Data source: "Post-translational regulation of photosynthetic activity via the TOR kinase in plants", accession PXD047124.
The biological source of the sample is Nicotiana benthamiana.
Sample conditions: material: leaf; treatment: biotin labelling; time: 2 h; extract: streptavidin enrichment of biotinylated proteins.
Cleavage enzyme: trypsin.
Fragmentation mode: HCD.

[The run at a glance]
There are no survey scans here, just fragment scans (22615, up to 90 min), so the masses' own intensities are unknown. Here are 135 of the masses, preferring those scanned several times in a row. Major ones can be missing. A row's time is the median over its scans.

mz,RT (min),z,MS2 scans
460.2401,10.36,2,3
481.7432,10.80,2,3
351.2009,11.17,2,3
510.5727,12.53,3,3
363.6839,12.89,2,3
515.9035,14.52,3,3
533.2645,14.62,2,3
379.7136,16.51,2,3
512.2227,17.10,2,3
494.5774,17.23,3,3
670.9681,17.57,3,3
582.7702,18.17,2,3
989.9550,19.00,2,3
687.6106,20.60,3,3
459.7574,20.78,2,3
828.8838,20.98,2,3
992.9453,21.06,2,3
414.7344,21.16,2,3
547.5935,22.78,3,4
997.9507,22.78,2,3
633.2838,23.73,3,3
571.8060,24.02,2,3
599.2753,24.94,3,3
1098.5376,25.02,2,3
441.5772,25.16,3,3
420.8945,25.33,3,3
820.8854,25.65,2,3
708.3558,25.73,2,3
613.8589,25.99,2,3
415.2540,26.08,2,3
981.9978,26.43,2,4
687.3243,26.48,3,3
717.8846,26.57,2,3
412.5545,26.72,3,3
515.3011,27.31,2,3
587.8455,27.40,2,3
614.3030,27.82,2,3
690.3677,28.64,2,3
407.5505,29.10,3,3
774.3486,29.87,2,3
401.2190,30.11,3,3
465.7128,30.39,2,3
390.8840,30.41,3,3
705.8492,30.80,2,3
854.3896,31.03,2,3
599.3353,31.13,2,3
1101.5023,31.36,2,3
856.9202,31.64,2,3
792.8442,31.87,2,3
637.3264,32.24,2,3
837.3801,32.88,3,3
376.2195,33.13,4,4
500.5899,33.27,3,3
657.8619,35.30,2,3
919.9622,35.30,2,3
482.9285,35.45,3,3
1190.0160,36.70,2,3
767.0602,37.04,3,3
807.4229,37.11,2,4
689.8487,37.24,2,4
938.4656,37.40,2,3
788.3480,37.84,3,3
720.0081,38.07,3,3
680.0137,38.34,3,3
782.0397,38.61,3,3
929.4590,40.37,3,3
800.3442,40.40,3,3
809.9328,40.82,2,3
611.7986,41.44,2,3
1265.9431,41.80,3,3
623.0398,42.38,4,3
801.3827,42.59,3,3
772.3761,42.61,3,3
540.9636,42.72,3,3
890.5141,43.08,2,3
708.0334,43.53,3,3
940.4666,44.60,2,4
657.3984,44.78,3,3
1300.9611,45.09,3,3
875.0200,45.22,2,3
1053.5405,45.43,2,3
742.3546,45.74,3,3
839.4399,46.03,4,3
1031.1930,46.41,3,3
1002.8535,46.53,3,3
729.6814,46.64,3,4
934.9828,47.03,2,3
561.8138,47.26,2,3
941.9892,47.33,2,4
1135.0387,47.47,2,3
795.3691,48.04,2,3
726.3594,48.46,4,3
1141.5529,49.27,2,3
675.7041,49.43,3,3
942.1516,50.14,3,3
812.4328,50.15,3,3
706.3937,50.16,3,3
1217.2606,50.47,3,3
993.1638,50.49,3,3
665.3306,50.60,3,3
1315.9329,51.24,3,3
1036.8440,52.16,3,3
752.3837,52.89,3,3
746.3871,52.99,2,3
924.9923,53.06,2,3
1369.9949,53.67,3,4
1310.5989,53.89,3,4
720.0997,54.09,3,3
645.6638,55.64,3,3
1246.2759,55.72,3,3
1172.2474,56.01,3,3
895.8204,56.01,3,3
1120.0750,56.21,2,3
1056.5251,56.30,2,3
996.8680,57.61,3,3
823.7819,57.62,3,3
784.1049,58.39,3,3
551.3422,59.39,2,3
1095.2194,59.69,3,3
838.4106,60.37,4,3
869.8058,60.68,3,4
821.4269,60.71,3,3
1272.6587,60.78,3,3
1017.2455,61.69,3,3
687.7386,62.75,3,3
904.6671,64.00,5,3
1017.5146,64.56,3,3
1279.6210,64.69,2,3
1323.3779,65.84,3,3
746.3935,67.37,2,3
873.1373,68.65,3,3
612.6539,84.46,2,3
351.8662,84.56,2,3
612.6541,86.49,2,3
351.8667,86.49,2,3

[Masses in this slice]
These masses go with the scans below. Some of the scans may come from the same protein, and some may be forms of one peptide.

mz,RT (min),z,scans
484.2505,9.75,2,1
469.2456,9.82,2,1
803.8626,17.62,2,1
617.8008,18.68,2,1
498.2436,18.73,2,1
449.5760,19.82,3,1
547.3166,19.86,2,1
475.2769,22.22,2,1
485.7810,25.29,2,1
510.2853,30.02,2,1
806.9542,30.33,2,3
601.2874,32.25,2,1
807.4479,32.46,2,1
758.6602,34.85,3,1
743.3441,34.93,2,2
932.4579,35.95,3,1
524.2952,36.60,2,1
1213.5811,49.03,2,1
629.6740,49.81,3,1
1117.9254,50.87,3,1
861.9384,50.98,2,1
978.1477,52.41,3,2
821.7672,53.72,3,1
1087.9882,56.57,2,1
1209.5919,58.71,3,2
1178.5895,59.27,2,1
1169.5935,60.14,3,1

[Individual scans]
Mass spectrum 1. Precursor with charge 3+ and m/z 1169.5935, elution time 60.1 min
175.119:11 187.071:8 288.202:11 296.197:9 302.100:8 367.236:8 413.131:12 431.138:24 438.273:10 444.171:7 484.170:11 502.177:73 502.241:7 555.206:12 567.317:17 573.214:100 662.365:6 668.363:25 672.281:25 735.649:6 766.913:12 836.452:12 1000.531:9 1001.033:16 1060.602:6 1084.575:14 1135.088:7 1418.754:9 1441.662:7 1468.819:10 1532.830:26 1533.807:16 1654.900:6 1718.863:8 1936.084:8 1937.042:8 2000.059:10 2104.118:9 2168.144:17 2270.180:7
Top candidate: (+42.01)-SGEDAAVPVVAAETPAPALGEPM(+15.99)DIM(+15.99)TALQLVLR
Assignment confidence: highly likely
Other possibilities: nothing close
Protein: 40S ribosomal protein S12 (LOC104222119, A0A1U7WAC5, Nicotiana sylvestris)
Peak identities: {"175.119": "y(1)", "187.071": "b(2)", "288.202": "y(2)", "296.197": "int. VPV", "302.100": "int. GED", "413.131": "b(4)-H2O", "431.138": "b(4)", "438.273": "int. PVVAA", "484.170": "b(5)-H2O", "502.177": "b(5)", "555.206": "b(6)-H2O", "573.214": "b(6)", "672.281": "b(7)", "766.913": "y(13)²⁺", "1000.531": "y(18)²⁺", "1001.033": "y(18)²⁺+i", "1060.602": "y(9)", "1084.575": "y(20)²⁺", "1135.088": "y(21)²⁺", "1468.819": "y(13)-CH4SO", "1532.830": "y(13)", "1718.863": "y(15)", "2000.059": "y(18)", "2168.144": "y(20)"}

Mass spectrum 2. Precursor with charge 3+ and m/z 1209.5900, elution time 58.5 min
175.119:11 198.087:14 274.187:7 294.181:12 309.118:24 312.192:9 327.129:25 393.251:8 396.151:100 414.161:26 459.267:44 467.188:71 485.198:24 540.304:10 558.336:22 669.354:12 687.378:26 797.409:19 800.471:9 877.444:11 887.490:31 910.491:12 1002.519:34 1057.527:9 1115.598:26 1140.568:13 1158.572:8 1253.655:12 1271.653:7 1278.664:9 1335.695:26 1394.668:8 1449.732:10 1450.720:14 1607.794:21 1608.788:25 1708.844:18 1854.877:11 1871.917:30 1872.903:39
Top candidate: (-17.03)-QSQSAPLTVEEQIM(+15.99)TIYTGTNGYLDSLEVGQVR
Assignment confidence: almost certain
Other possibilities: nothing close
Protein: ATP synthase subunit alpha, chloroplastic (atpA, Q3C1H4, Nicotiana sylvestris)
Peak identities: {"175.119": "y(1)", "274.187": "y(2)", "294.181": "int. PLT-H2O", "309.118": "b(3)-H2O", "312.192": "int. PLT", "327.129": "b(3)", "396.151": "b(4)-H2O", "414.161": "b(4)", "459.267": "y(4)", "467.188": "b(5)-H2O", "485.198": "b(5)", "540.304": "int. PLTVE", "558.336": "y(5)", "687.378": "y(6)", "800.471": "y(7)", "877.444": "b(9)-H2O", "887.490": "y(8)", "1002.519": "y(9)", "1115.598": "y(10)", "1278.664": "y(11)", "1335.695": "y(12)", "1394.668": "b(13)", "1449.732": "y(13)", "1607.794": "y(15)", "1608.788": "y(15)+i", "1708.844": "y(16)", "1854.877": "y(17)-NH3", "1871.917": "y(17)"}

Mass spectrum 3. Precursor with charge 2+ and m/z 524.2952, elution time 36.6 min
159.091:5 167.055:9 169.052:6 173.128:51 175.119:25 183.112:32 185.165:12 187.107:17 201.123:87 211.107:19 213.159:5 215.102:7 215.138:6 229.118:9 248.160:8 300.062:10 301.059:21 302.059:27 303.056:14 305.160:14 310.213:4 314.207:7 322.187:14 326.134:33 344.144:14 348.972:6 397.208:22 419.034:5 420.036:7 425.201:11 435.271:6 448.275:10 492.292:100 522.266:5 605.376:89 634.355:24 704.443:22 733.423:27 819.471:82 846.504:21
Top candidate: EVDVIGIFR
Assignment confidence: almost certain
Other possibilities: nothing close
Protein: Sorbitol dehydrogenase-like (LOC107791051, A0A1S3ZVS3, Nicotiana tabacum)
Peak identities: {"175.119": "y(1)", "185.165": "int. VI-CO", "187.107": "int. VD-CO", "201.123": "a(2)", "211.107": "b(2)-H2O", "213.159": "int. VI", "215.102": "int. VD", "229.118": "b(2)", "305.160": "y(2)-NH3", "322.187": "y(2)", "326.134": "b(3)-H2O", "344.144": "b(3)", "425.201": "b(4)-H2O", "435.271": "y(3)", "492.292": "y(4)", "605.376": "y(5)", "704.443": "y(6)", "819.471": "y(7)"}
Apparently also in the isolation window: SIIVWSITK, 2+, precursor 523.82. Ions: y(2) 248.160, b(3) 314.207, y(4) 448.275, y(5) 634.355, y(6) 733.423, y(7) 846.504

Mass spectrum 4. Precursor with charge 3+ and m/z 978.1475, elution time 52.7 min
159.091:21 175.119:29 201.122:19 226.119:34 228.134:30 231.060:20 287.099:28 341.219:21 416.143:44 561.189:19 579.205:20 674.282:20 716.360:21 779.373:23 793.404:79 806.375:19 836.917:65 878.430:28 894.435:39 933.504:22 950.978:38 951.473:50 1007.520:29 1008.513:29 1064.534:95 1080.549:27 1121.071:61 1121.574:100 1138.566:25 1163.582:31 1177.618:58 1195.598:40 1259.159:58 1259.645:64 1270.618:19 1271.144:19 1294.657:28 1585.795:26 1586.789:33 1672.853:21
Top candidate: N(+0.98)GNEYLINLIDSPGHVDFSSEVTAALR
Assignment confidence: highly likely
Other possibilities: NGN(+0.98)EYLINLIDSPGHVDFSSEVTAALR - less likely
Protein: Elongation factor 2 (LOC104247157, A0A1U7YHJ7, Nicotiana sylvestris)
Peak identities under the best match: {"175.119": "y(1)", "201.122": "int. VT", "228.134": "int. IN", "287.099": "b(3)", "341.219": "int. LIN", "416.143": "b(4)", "561.189": "b(5)-H2O", "579.205": "b(5)", "674.282": "b(6)-H2O", "716.360": "y(13)²⁺", "793.404": "y(15)²⁺", "836.917": "y(16)²⁺", "894.435": "y(17)²⁺", "933.504": "y(9)", "950.978": "y(18)²⁺", "951.473": "y(18)²⁺+i", "1007.520": "y(19)²⁺", "1064.534": "y(20)²⁺", "1121.071": "y(21)²⁺", "1121.574": "y(21)²⁺+i", "1177.618": "y(22)²⁺", "1195.598": "y(11)", "1259.159": "y(23)²⁺", "1294.657": "y(12)", "1585.795": "y(15)", "1586.789": "y(15)+i", "1672.853": "y(16)"}

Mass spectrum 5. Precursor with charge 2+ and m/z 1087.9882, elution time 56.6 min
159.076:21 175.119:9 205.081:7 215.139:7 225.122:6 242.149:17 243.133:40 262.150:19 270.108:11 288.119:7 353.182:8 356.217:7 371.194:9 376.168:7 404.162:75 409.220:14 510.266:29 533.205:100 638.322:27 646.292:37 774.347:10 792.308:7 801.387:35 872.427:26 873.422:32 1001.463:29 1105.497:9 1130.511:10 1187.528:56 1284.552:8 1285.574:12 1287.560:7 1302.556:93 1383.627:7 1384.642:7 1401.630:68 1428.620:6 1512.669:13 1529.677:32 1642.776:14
Top candidate: C(+39.99)FLELQVDGEEAYQTFSR
Assignment confidence: more likely than not
Other possibilities: nothing close
Protein: Elongation factor 2 (LOC104247157, A0A1U7YHJ7, Nicotiana sylvestris), if the peptide is right
Peak identities: {"175.119": "y(1)", "215.139": "int. LE-CO", "225.122": "int. LE-H2O", "242.149": "int. LQ", "243.133": "int. LE", "262.150": "y(2)", "353.182": "int. ELQ-H2O", "356.217": "int. LEL", "371.194": "int. ELQ", "376.168": "a(3)", "404.162": "b(3)", "409.220": "y(3)", "510.266": "y(4)", "533.205": "b(4)", "638.322": "y(5)", "646.292": "b(5)", "774.347": "b(6)", "801.387": "y(6)", "872.427": "y(7)", "873.422": "b(7)", "1001.463": "y(8)", "1130.511": "y(9)", "1187.528": "y(10)", "1284.552": "y(11)-H2O", "1302.556": "y(11)", "1383.627": "y(12)-H2O", "1384.642": "y(12)-H2O+i", "1401.630": "y(12)", "1512.669": "y(13)-NH3", "1529.677": "y(13)", "1642.776": "y(14)"}

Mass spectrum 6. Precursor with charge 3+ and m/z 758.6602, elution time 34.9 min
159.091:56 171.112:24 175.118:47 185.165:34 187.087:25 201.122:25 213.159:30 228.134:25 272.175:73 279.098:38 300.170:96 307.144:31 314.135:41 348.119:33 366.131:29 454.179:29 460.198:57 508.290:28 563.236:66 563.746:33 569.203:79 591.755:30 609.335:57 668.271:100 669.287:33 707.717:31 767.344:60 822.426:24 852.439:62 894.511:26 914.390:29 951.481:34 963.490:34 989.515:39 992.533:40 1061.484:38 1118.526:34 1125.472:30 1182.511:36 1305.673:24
Top candidate: IWC(+57.02)FGPETTGPNM(+15.99)VVDM(+15.99)C(+57.02)K
Assignment confidence: almost certain
Other possibilities: nothing close
Protein: Elongation factor 2 (LOC104247157, A0A1U7YHJ7, Nicotiana sylvestris)
Peak identities: {"159.091": "W immonium", "272.175": "a(2)", "300.170": "b(2)", "307.144": "y(2)", "454.179": "y(3)", "460.198": "b(3)", "563.236": "y(9)²⁺", "569.203": "y(4)", "591.755": "y(10)²⁺", "668.271": "y(5)", "767.344": "y(6)", "914.390": "y(7)", "1125.472": "y(9)", "1182.511": "y(10)"}

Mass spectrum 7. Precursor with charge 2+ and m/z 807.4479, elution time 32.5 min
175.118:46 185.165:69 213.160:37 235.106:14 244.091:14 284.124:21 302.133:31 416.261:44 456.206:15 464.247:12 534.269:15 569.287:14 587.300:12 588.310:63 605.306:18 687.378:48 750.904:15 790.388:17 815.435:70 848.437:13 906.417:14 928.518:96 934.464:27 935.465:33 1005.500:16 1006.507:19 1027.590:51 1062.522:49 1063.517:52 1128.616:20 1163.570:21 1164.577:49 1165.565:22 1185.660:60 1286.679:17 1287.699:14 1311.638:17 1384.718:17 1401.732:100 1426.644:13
Top candidate: IVN(+0.98)TGTVLQVGDGIAR
Assignment confidence: highly likely
Other possibilities: nothing close
Protein: ATP synthase subunit alpha, chloroplastic (atpA, Q3C1H4, Nicotiana sylvestris)
Peak identities: {"175.118": "y(1)", "185.165": "a(2)", "213.160": "b(2)", "416.261": "y(4)", "569.287": "b(6)-H2O", "587.300": "b(6)", "588.310": "y(6)", "687.378": "y(7)", "750.904": "y(15)²⁺", "815.435": "y(8)", "928.518": "y(9)", "1027.590": "y(10)", "1185.660": "y(12)", "1401.732": "y(14)"}

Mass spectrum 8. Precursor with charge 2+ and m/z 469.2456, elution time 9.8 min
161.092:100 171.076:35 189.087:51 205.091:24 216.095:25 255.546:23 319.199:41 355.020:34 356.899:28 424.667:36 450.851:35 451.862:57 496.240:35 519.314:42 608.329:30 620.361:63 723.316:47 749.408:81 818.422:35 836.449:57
Top candidate: TSETTVTAK
Assignment confidence: almost certain
Other possibilities: nothing close
Protein: a variant or close relative of Uncharacterized protein LOC104234041 isoform X1 (LOC104234041, A0A1U7XH83, Nicotiana sylvestris)
Peak identities: {"161.092": "a(2)", "171.076": "b(2)-H2O", "189.087": "b(2)", "319.199": "y(3)", "519.314": "y(5)", "620.361": "y(6)", "749.408": "y(7)", "818.422": "y(8)-H2O", "836.449": "y(8)"}

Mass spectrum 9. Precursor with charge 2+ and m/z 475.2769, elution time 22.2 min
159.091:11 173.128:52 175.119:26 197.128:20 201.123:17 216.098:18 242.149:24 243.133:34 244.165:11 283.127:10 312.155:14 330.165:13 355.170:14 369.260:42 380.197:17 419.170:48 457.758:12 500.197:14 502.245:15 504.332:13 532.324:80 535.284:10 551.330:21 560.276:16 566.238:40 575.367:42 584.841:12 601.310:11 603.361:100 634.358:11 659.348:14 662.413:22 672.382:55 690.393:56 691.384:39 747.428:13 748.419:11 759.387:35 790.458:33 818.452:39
Top candidate: RVIYASQL
Assignment confidence: almost certain
Other possibilities: nothing close
Protein: Elongation factor 2 (LOC104247157, A0A1U7YHJ7, Nicotiana sylvestris)
Peak identities: {"242.149": "y(2)-H2O", "243.133": "y(2)-NH3", "330.165": "y(3)-NH3", "369.260": "b(3)", "504.332": "a(4)", "532.324": "b(4)", "575.367": "a(5)", "603.361": "b(5)", "672.382": "b(6)-H2O", "690.393": "b(6)", "790.458": "a(7)", "818.452": "b(7)"}

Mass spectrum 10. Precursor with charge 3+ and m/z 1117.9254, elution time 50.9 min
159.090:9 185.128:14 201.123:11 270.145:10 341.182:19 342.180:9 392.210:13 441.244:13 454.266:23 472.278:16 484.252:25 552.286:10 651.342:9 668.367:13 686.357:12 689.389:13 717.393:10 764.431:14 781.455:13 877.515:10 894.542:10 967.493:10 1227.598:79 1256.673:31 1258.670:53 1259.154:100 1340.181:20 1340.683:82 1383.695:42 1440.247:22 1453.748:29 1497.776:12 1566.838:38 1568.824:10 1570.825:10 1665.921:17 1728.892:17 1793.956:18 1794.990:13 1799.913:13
Top candidate: ALSSLLSYPLYETLASAEGKPILEDGVSEVAK isolated at M+1
Assignment confidence: highly likely
Other possibilities: nothing close
Protein: Glutamate--tRNA ligase, chloroplastic/mitochondrial (Q43794, Nicotiana tabacum)
Peak identities: {"185.128": "b(2)", "201.123": "y(2)-NH3", "341.182": "b(4)-H2O", "454.266": "b(5)-H2O", "472.278": "b(5)", "689.389": "y(7)", "1256.673": "y(12)", "1258.670": "y(24)²⁺", "1340.181": "y(25)²⁺", "1340.683": "y(25)²⁺+i", "1383.695": "y(26)²⁺", "1440.247": "y(27)²⁺", "1570.825": "y(15)", "1728.892": "y(17)", "1799.913": "y(18)"}

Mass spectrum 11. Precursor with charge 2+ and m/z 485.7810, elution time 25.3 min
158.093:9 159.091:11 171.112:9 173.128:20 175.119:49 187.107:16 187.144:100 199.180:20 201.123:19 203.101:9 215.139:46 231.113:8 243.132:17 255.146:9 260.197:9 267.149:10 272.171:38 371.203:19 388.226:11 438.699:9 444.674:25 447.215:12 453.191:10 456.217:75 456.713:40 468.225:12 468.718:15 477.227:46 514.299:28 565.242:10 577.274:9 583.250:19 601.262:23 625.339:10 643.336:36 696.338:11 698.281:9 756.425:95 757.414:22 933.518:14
Top candidate: TLLEIEPR
Assignment confidence: almost certain
Other possibilities: nothing close
Protein: Dolichyl-diphosphooligosaccharide--protein glycosyltransferase subunit 1 (LOC104217971, A0A1U7VNU8, Nicotiana sylvestris)
Peak identities: {"158.093": "y(1)-NH3", "175.119": "y(1)", "187.144": "a(2)", "215.139": "b(2)", "243.132": "int. LE", "255.146": "y(2)-NH3", "272.171": "y(2)", "514.299": "y(4)", "643.336": "y(5)", "756.425": "y(6)"}

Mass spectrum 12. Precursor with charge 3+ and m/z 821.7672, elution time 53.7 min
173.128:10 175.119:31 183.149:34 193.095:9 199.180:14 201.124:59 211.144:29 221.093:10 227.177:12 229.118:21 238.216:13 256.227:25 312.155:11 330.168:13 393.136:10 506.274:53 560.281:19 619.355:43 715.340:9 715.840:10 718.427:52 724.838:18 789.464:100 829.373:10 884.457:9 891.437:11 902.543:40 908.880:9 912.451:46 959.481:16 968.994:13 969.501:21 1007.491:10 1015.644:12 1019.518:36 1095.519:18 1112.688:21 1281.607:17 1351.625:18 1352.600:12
Top candidate: ILFNDGEAVGYGDPLIAVLPSFR
Assignment confidence: highly likely
Other possibilities: nothing close
Protein: Uncharacterized protein LOC104234041 isoform X1 (LOC104234041, A0A1U7XH83, Nicotiana sylvestris)
Peak identities: {"175.119": "y(1)", "183.149": "int. PL-CO", "199.180": "a(2)", "211.144": "int. PL", "221.093": "int. GY", "227.177": "b(2)", "506.274": "y(4)", "619.355": "y(5)", "718.427": "y(6)", "789.464": "y(7)", "902.543": "y(8)", "959.481": "b(9)", "1015.644": "y(9)", "1112.688": "y(10)", "1351.625": "b(13)"}

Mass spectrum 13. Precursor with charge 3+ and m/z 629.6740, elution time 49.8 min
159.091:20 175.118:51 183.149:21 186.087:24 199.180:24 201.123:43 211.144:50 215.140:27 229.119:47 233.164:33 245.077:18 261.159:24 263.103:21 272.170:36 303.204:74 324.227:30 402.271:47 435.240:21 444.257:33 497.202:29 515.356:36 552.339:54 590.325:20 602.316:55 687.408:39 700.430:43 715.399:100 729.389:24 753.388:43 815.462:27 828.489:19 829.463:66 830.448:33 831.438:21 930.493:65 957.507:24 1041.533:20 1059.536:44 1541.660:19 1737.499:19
Top candidate: IPLIDYLEDDANIVGVK
Assignment confidence: almost certain
Other possibilities: nothing close
Protein: alpha-amylase (LOC104211051, A0A1U7UVX5, Nicotiana sylvestris)
Peak identities: {"183.149": "a(2)", "186.087": "int. AN", "201.123": "int. ID-CO", "211.144": "b(2)", "229.119": "int. ID", "245.077": "int. ED", "303.204": "y(3)", "324.227": "b(3)", "402.271": "y(4)", "515.356": "y(5)", "552.339": "b(5)", "602.316": "int. PLIDY", "687.408": "a(6)", "700.430": "y(7)", "715.399": "b(6)", "815.462": "y(8)", "828.489": "b(7)", "930.493": "y(9)", "1041.533": "y(10)-H2O", "1059.536": "y(10)"}

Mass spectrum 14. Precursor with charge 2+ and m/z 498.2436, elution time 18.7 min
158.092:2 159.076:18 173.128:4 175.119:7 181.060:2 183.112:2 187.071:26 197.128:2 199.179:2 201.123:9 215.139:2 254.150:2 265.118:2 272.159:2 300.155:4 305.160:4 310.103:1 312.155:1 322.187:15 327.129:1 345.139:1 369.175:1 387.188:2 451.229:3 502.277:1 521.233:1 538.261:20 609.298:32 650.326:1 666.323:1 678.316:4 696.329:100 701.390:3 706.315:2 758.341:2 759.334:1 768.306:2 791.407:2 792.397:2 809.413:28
Top candidate: GEISASEFR
Assignment confidence: almost certain
Other possibilities: nothing close
Protein: ATP synthase subunit alpha, chloroplastic (atpA, Q3C1H4, Nicotiana sylvestris)
Peak identities: {"158.092": "y(1)-NH3", "159.076": "a(2)", "173.128": "int. IS-CO", "175.119": "y(1)", "183.112": "int. IS-H2O", "187.071": "b(2)", "201.123": "int. IS", "272.159": "a(3)", "300.155": "b(3)", "305.160": "y(2)-NH3", "322.187": "y(2)", "369.175": "b(4)-H2O", "387.188": "b(4)", "451.229": "y(3)", "521.233": "y(4)-NH3", "538.261": "y(4)", "609.298": "y(5)", "678.316": "y(6)-H2O", "696.329": "y(6)", "791.407": "y(7)-H2O", "809.413": "y(7)"}

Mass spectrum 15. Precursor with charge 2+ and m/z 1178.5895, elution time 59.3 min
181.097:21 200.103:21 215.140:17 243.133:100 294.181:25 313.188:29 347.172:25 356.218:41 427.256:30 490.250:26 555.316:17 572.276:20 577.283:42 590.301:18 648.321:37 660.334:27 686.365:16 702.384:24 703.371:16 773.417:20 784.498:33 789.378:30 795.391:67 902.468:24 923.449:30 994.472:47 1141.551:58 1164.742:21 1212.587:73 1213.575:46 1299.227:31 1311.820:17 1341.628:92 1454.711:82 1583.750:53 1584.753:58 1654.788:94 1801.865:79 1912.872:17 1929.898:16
Top candidate: LELAQFAELEAFAQFASDLDK
Assignment confidence: almost certain
Other possibilities: nothing close
Protein: ATP synthase subunit alpha, chloroplastic (atpA, Q3C1H4, Nicotiana sylvestris)
Peak identities: {"200.103": "int. AQ", "215.140": "a(2)", "243.133": "b(2)", "313.188": "int. LAQ", "347.172": "int. AQF", "356.218": "b(3)", "427.256": "b(4)", "490.250": "y(4)", "555.316": "b(5)", "577.283": "y(5)", "648.321": "y(6)", "702.384": "b(6)", "773.417": "b(7)", "795.391": "y(7)", "902.468": "b(8)", "923.449": "y(8)", "994.472": "y(9)", "1141.551": "y(10)", "1212.587": "y(11)", "1341.628": "y(12)", "1454.711": "y(13)", "1583.750": "y(14)", "1584.753": "y(14)+i", "1654.788": "y(15)", "1801.865": "y(16)", "1912.872": "y(17)-NH3", "1929.898": "y(17)"}

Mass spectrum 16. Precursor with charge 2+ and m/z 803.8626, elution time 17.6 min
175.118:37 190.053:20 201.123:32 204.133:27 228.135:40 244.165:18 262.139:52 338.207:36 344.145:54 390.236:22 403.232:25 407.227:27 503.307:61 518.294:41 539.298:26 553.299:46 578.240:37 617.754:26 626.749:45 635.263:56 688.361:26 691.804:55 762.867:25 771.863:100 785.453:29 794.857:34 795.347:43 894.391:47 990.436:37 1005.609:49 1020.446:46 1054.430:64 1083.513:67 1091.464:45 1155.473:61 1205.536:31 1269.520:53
Top candidate: (-17.03)-QIINTC(+57.02)M(+15.99)NDQKDK
Assignment confidence: almost certain
Other possibilities: nothing close
Protein: Elongation factor 2 (LOC104247157, A0A1U7YHJ7, Nicotiana sylvestris)
Peak identities: {"228.135": "int. IN", "262.139": "y(2)", "338.207": "b(3)", "390.236": "y(3)", "518.294": "y(4)", "553.299": "b(5)", "578.240": "y(9)²⁺", "626.749": "y(10)-NH3²⁺", "635.263": "y(10)²⁺", "691.804": "y(11)²⁺", "771.863": "precursor-CH4SO²⁺", "794.857": "precursor-H2O²⁺", "795.347": "precursor-NH3²⁺", "894.391": "y(7)", "990.436": "y(8)-CH4SO", "1054.430": "y(8)", "1155.473": "y(9)", "1269.520": "y(10)"}

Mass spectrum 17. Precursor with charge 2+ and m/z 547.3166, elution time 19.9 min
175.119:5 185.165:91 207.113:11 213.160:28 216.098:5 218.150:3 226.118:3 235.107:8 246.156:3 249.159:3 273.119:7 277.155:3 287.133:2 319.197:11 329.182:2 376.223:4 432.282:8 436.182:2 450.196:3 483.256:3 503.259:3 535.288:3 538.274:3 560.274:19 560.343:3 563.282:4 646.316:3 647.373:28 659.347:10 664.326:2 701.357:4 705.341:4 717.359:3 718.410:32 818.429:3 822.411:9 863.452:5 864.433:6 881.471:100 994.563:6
Top candidate: VIYASQLTAK
Assignment confidence: almost certain
Other possibilities: nothing close
Protein: Elongation factor 2 (LOC104247157, A0A1U7YHJ7, Nicotiana sylvestris)
Peak identities: {"185.165": "a(2)", "207.113": "int. YA-CO", "213.160": "b(2)", "216.098": "int. SQ", "218.150": "y(2)", "235.107": "int. YA", "249.159": "int. IY-CO", "277.155": "int. IY", "287.133": "int. ASQ", "319.197": "y(3)", "329.182": "int. SQL", "376.223": "b(3)", "432.282": "y(4)", "450.196": "int. YASQ", "560.343": "y(5)", "647.373": "y(6)", "718.410": "y(7)", "881.471": "y(8)", "994.563": "y(9)"}

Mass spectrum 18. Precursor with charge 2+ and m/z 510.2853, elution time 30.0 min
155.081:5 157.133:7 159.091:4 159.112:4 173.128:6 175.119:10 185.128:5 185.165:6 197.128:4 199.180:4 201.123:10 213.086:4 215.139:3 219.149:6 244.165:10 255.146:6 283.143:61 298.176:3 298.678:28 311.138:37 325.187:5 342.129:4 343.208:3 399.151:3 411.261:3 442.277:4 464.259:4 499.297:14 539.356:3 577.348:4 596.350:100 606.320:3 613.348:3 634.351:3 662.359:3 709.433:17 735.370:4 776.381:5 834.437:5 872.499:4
Top candidate: FYLPGVAPR
Assignment confidence: almost certain
Other possibilities: nothing close
Protein: Transmembrane 9 superfamily member (LOC104232473, A0A1U7WVR8, Nicotiana sylvestris)
Peak identities: {"155.081": "int. PG", "175.119": "y(1)", "255.146": "y(2)-NH3", "283.143": "a(2)", "298.678": "y(6)²⁺", "311.138": "b(2)", "325.187": "int. PGVA", "343.208": "y(3)", "442.277": "y(4)", "499.297": "y(5)", "596.350": "y(6)", "709.433": "y(7)", "872.499": "y(8)"}

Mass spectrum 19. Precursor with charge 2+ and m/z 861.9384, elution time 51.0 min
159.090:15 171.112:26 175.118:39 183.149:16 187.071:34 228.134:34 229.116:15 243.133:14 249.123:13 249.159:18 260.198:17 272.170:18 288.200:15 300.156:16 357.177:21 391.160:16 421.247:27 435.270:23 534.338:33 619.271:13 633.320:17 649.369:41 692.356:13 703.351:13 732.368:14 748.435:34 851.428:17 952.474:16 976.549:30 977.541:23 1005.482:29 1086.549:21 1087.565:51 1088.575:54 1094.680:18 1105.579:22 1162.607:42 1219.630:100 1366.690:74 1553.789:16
Top candidate: GIGEFGGEDLVDVFLR
Assignment confidence: almost certain
Other possibilities: nothing close
Protein: Premnaspirodiene oxygenase-like (LOC107811594, A0A1S4BT29, Nicotiana tabacum)
Peak identities: {"171.112": "b(2)", "175.118": "y(1)", "187.071": "int. GE", "228.134": "b(3)", "229.116": "int. DL", "288.200": "y(2)", "300.156": "int. IGE", "357.177": "b(4)", "391.160": "int. GEFG", "435.270": "y(3)", "534.338": "y(4)", "649.369": "y(5)", "748.435": "y(6)", "976.549": "y(8)", "1087.565": "y(9)-H2O", "1088.575": "y(9)-H2O+i", "1105.579": "y(9)", "1162.607": "y(10)", "1219.630": "y(11)", "1366.690": "y(12)"}

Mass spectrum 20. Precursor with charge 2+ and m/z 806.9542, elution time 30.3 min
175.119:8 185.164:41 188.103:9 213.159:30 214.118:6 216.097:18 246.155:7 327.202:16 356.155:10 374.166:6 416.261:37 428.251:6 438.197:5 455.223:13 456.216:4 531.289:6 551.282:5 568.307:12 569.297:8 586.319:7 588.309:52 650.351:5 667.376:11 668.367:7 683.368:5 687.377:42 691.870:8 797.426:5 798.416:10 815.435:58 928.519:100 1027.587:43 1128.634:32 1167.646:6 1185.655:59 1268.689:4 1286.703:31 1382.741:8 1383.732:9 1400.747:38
Against scan 7, the neutral mass is about 0.99 Da lighter. The peaks in common include scan 7's y(1), y(4), y(6), y(7), y(8), y(9), y(10) and y(12). Moved by the same mass: that scan's b(6) to 586.319, y(14) to 1400.747.
Top candidate: IVNTGTVLQVGDGIAR
Assignment confidence: almost certain
Other possibilities: nothing close
Protein: ATP synthase subunit alpha, chloroplastic (atpA, Q3C1H4, Nicotiana sylvestris)
Peak identities: {"175.119": "y(1)", "185.164": "a(2)", "188.103": "int. NT-CO", "213.159": "b(2)", "214.118": "int. VN", "216.097": "int. NT", "246.155": "y(2)", "327.202": "b(3)", "374.166": "int. NTGT", "416.261": "y(4)", "428.251": "b(4)", "531.289": "y(5)", "568.307": "b(6)-H2O", "569.297": "b(6)-NH3", "586.319": "b(6)", "588.309": "y(6)", "667.376": "b(7)-H2O", "687.377": "y(7)", "691.870": "y(14)-H2O²⁺", "797.426": "y(8)-H2O", "798.416": "y(8)-NH3", "815.435": "y(8)", "928.519": "y(9)", "1027.587": "y(10)", "1128.634": "y(11)", "1167.646": "y(12)-H2O", "1185.655": "y(12)", "1268.689": "y(13)-H2O", "1286.703": "y(13)", "1382.741": "y(14)-H2O", "1400.747": "y(14)"}

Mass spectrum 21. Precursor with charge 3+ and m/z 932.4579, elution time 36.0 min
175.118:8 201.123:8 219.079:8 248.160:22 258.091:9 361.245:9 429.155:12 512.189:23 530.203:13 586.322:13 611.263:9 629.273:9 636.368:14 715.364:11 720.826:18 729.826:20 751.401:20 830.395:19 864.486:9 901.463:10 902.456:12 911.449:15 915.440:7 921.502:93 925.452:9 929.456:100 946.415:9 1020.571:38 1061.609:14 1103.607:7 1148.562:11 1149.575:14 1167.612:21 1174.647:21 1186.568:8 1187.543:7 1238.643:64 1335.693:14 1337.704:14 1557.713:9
Top candidate: KQETVEDVPC(+57.02)GNTVAM(+15.99)VGLDQFITK
Assignment confidence: almost certain
Other possibilities: nothing close
Protein: Elongation factor 2 (LOC104247157, A0A1U7YHJ7, Nicotiana sylvestris)
Peak identities: {"201.123": "int. TV", "219.079": "int. AM(+15.99)", "248.160": "y(2)", "258.091": "int. PC(+57.02)", "361.245": "y(3)", "429.155": "int. PC(+57.02)GN", "530.203": "int. PC(+57.02)GNT", "586.322": "b(5)", "629.273": "int. PC(+57.02)GNTV", "636.368": "y(5)", "715.364": "b(6)", "720.826": "b(13)-H2O²⁺", "729.826": "b(13)²⁺", "751.401": "y(6)", "830.395": "b(7)", "864.486": "y(7)", "901.463": "a(8)", "911.449": "b(8)-H2O", "921.502": "y(8)", "925.452": "y(17)-NH3²⁺", "929.456": "b(8)", "1020.571": "y(9)", "1103.607": "y(10)-CH4SO", "1149.575": "y(10)-H2O", "1167.612": "y(10)", "1174.647": "y(11)-CH4SO", "1238.643": "y(11)", "1337.704": "y(12)", "1557.713": "b(14)"}

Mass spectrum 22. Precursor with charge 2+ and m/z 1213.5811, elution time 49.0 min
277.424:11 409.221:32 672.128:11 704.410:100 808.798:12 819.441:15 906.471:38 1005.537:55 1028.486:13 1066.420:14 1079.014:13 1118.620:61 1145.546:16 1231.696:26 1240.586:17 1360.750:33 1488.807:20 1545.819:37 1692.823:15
Top candidate: DLQDDFM(+15.99)GGAEIIVSDPVVSFR
Assignment confidence: highly likely
Other possibilities: nothing close
Protein: Elongation factor 2 (LOC104247157, A0A1U7YHJ7, Nicotiana sylvestris)
Peak identities: {"409.221": "y(3)", "704.410": "y(6)", "819.441": "y(7)", "906.471": "y(8)", "1005.537": "y(9)", "1066.420": "b(10)", "1118.620": "y(10)", "1231.696": "y(11)", "1360.750": "y(12)", "1488.807": "y(14)", "1545.819": "y(15)"}

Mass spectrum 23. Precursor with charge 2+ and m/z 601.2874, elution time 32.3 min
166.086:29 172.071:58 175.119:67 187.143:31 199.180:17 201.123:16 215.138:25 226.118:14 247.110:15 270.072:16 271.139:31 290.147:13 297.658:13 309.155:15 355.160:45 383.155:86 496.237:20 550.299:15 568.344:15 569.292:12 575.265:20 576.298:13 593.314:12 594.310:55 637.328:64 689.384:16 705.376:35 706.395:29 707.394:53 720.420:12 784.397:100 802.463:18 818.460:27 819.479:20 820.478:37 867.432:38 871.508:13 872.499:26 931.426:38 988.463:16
Top candidate: GNVM(+15.99)FSFLDR
Assignment confidence: almost certain
Other possibilities: nothing close
Protein: Large ribosomal subunit protein uL5c (LOC104230889, A0A1U7WU21, Nicotiana sylvestris)
Peak identities: {"172.071": "b(2)", "175.119": "y(1)", "271.139": "b(3)", "290.147": "y(2)", "550.299": "y(4)", "637.328": "y(5)", "784.397": "y(6)", "867.432": "y(7)-CH4SO", "931.426": "y(7)"}

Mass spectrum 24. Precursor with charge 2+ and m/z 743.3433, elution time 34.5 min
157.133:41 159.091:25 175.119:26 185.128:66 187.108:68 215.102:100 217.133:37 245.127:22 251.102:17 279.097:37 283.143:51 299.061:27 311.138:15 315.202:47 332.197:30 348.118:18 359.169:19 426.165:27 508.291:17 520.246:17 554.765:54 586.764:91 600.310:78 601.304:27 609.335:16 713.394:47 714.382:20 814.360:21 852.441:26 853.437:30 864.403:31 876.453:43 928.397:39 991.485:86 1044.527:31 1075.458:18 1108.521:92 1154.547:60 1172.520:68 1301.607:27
Top candidate: DVVPFNFM(+15.99)TPM(+15.99)R
Assignment confidence: highly likely
Other possibilities: nothing close
Protein: 2-hydroxyacyl-CoA lyase (LOC104211662, A0A1U7V9V6, Nicotiana sylvestris)
Peak identities: {"175.119": "y(1)", "187.108": "a(2)", "215.102": "b(2)", "359.169": "int. PFN", "554.765": "y(9)-CH4SO²⁺", "586.764": "y(9)²⁺", "814.360": "y(6)", "864.403": "y(7)-CH4SO", "928.397": "y(7)", "1075.458": "y(8)", "1108.521": "y(9)-CH4SO", "1172.520": "y(9)"}
Apparently also in the isolation window: LAFYDYIGNNPAK, 2+, precursor 743.37. Ions: b(2) 185.128, y(3) 315.202, b(3) 332.197, y(6) 600.310, y(7) 713.394, y(8) 876.453, y(9) 991.485, y(10) 1154.547, y(11) 1301.607

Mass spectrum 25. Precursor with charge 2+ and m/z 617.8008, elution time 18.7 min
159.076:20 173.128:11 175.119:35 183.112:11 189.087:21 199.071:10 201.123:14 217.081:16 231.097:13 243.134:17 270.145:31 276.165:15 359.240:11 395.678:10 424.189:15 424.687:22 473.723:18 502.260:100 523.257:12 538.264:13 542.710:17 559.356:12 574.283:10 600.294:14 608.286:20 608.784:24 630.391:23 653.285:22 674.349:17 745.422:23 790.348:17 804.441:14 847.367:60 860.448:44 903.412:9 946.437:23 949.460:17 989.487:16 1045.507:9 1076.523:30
Top candidate: SASEDDASIALR
Assignment confidence: almost certain
Other possibilities: nothing close
Protein: Guanine nucleotide-binding protein-like 3 homolog (LOC104236425, A0A1U7XNX2, Nicotiana sylvestris)
Peak identities: {"159.076": "b(2)", "175.119": "y(1)", "359.240": "y(3)", "559.356": "y(5)", "574.283": "y(11)²⁺", "630.391": "y(6)", "745.422": "y(7)", "860.448": "y(8)", "989.487": "y(9)", "1076.523": "y(10)"}

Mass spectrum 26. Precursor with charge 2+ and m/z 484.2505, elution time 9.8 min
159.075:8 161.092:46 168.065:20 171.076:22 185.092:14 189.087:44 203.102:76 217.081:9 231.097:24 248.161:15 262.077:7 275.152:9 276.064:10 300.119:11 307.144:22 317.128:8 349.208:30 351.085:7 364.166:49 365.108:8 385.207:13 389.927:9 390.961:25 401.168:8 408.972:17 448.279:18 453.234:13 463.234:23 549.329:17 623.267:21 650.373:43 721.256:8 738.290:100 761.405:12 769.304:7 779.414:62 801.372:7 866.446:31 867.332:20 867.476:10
Top candidate: TSETTVTTK
Assignment confidence: almost certain
Other possibilities: nothing close
Protein: Uncharacterized protein LOC104234041 isoform X1 (LOC104234041, A0A1U7XH83, Nicotiana sylvestris)
Peak identities: {"161.092": "a(2)", "171.076": "b(2)-H2O", "189.087": "b(2)", "248.161": "y(2)", "300.119": "b(3)-H2O", "349.208": "y(3)", "401.168": "b(4)-H2O", "448.279": "y(4)", "549.329": "y(5)", "650.373": "y(6)", "761.405": "y(7)-H2O", "779.414": "y(7)", "866.446": "y(8)"}
Apparently also in the isolation window: TEDC(+57.02)VGC(+57.02)K, 2+, precursor 484.69. Ions: b(2) 231.097, y(2) 307.144, y(3) 364.166, y(4) 463.234, y(5) 623.267, y(6) 738.290, y(7) 867.332

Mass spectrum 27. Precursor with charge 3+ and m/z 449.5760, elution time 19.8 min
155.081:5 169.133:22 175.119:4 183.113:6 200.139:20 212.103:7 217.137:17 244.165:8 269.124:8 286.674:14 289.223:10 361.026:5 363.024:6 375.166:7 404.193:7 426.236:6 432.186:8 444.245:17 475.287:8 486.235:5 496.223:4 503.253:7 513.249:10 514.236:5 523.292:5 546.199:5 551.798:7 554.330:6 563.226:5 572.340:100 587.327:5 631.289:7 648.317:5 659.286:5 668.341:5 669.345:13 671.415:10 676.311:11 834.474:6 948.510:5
Top candidate: IMGPNYVPGEK(+14.02)K
Assignment confidence: more likely than not
Other possibilities: IMGPNYVPGEKK(+14.02) - less likely; IMGPNYVPGE(+14.02)KK - less likely
Protein: Elongation factor 2 (LOC104247157, A0A1U7YHJ7, Nicotiana sylvestris)
Peak identities under the best match: {"155.081": "int. GP", "212.103": "int. PN", "217.137": "a(2)", "269.124": "int. GPN", "286.674": "y(5)²⁺", "289.223": "y(2)", "375.166": "int. PNY", "426.236": "int. PGEK(+14.02)", "432.186": "int. GPNY", "475.287": "y(4)", "496.223": "b(5)-NH3", "513.249": "b(5)", "523.292": "y(9)²⁺", "551.798": "y(10)²⁺", "554.330": "y(5)-H2O", "572.340": "y(5)", "648.317": "a(6)", "659.286": "b(6)-NH3", "676.311": "b(6)", "834.474": "y(7)", "948.510": "y(8)"}

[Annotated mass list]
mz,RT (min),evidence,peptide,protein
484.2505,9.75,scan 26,TSETTVTTK,Uncharacterized protein LOC104234041 isoform X1 (A0A1U7XH83)
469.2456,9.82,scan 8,TSETTVTAK,a variant or close relative of Uncharacterized protein LOC104234041 isoform X1 (A0A1U7XH83)
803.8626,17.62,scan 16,(-17.03)-QIINTC(+57.02)M(+15.99)NDQKDK,Elongation factor 2 (A0A1U7YHJ7)
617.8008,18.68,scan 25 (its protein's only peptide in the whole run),SASEDDASIALR,Guanine nucleotide-binding protein-like 3 homolog (A0A1U7XNX2) (rests on one peptide)
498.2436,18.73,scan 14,GEISASEFR,atpA
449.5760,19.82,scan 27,IMGPNYVPGEK(+14.02)K (site uncertain),Elongation factor 2 (A0A1U7YHJ7)
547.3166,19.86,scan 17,VIYASQLTAK,Elongation factor 2 (A0A1U7YHJ7)
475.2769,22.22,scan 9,RVIYASQL,Elongation factor 2 (A0A1U7YHJ7)
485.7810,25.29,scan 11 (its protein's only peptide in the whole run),TLLEIEPR,Dolichyl-diphosphooligosaccharide--protein glycosyltransferase subunit 1 (A0A1U7VNU8) (rests on one peptide)
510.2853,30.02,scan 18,FYLPGVAPR,Transmembrane 9 superfamily member (A0A1U7WVR8)
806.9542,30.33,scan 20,IVNTGTVLQVGDGIAR,atpA
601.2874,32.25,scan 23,GNVM(+15.99)FSFLDR,Large ribosomal subunit protein uL5c (A0A1U7WU21)
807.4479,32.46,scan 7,IVN(+0.98)TGTVLQVGDGIAR,atpA
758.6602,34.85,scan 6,IWC(+57.02)FGPETTGPNM(+15.99)VVDM(+15.99)C(+57.02)K,Elongation factor 2 (A0A1U7YHJ7)
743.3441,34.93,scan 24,DVVPFNFM(+15.99)TPM(+15.99)R,2-hydroxyacyl-CoA lyase (A0A1U7V9V6)
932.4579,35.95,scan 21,KQETVEDVPC(+57.02)GNTVAM(+15.99)VGLDQFITK,Elongation factor 2 (A0A1U7YHJ7)
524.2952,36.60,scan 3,EVDVIGIFR,Sorbitol dehydrogenase-like (A0A1S3ZVS3)
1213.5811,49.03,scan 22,DLQDDFM(+15.99)GGAEIIVSDPVVSFR,Elongation factor 2 (A0A1U7YHJ7)
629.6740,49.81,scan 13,IPLIDYLEDDANIVGVK,alpha-amylase (A0A1U7UVX5)
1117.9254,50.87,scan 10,ALSSLLSYPLYETLASAEGKPILEDGVSEVAK isolated at M+1,"Glutamate--tRNA ligase, chloroplastic/mitochondrial (Q43794)"
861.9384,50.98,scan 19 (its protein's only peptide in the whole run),GIGEFGGEDLVDVFLR,Premnaspirodiene oxygenase-like (A0A1S4BT29) (rests on one peptide)
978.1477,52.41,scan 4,N(+0.98)GNEYLINLIDSPGHVDFSSEVTAALR (site uncertain),Elongation factor 2 (A0A1U7YHJ7)
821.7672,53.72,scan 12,ILFNDGEAVGYGDPLIAVLPSFR,Uncharacterized protein LOC104234041 isoform X1 (A0A1U7XH83)
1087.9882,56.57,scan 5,C(+39.99)FLELQVDGEEAYQTFSR (uncertain),"Elongation factor 2 (A0A1U7YHJ7), if the peptide is right"
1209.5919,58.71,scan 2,(-17.03)-QSQSAPLTVEEQIM(+15.99)TIYTGTNGYLDSLEVGQVR,atpA
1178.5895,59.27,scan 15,LELAQFAELEAFAQFASDLDK,atpA
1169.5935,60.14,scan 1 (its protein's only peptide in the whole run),(+42.01)-SGEDAAVPVVAAETPAPALGEPM(+15.99)DIM(+15.99)TALQLVLR,40S ribosomal protein S12 (A0A1U7WAC5) (rests on one peptide)

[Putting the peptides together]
- Scans 2, 7, 14, 15 and 20: 4 peptides of ATP synthase subunit alpha, chloroplastic (atpA, Q3C1H4, Nicotiana sylvestris). These scans cover residues 26-41, 120-128, 385-405 and 423-455 of its 507 residues.
- Scans 4, 6, 9, 16, 17, 21, 22 and 27: 8 peptides of Elongation factor 2 (LOC104247157, A0A1U7YHJ7, Nicotiana sylvestris). These scans cover residues 94-120, 281-293, 411-422, 439-463, 544-565, 634-652 and 712-722 of its 850 residues. Scan 5 may belong here too.
- Scans 8, 12 and 26: 3 peptides of Uncharacterized protein LOC104234041 isoform X1 (LOC104234041, A0A1U7XH83, Nicotiana sylvestris) or of its close relatives.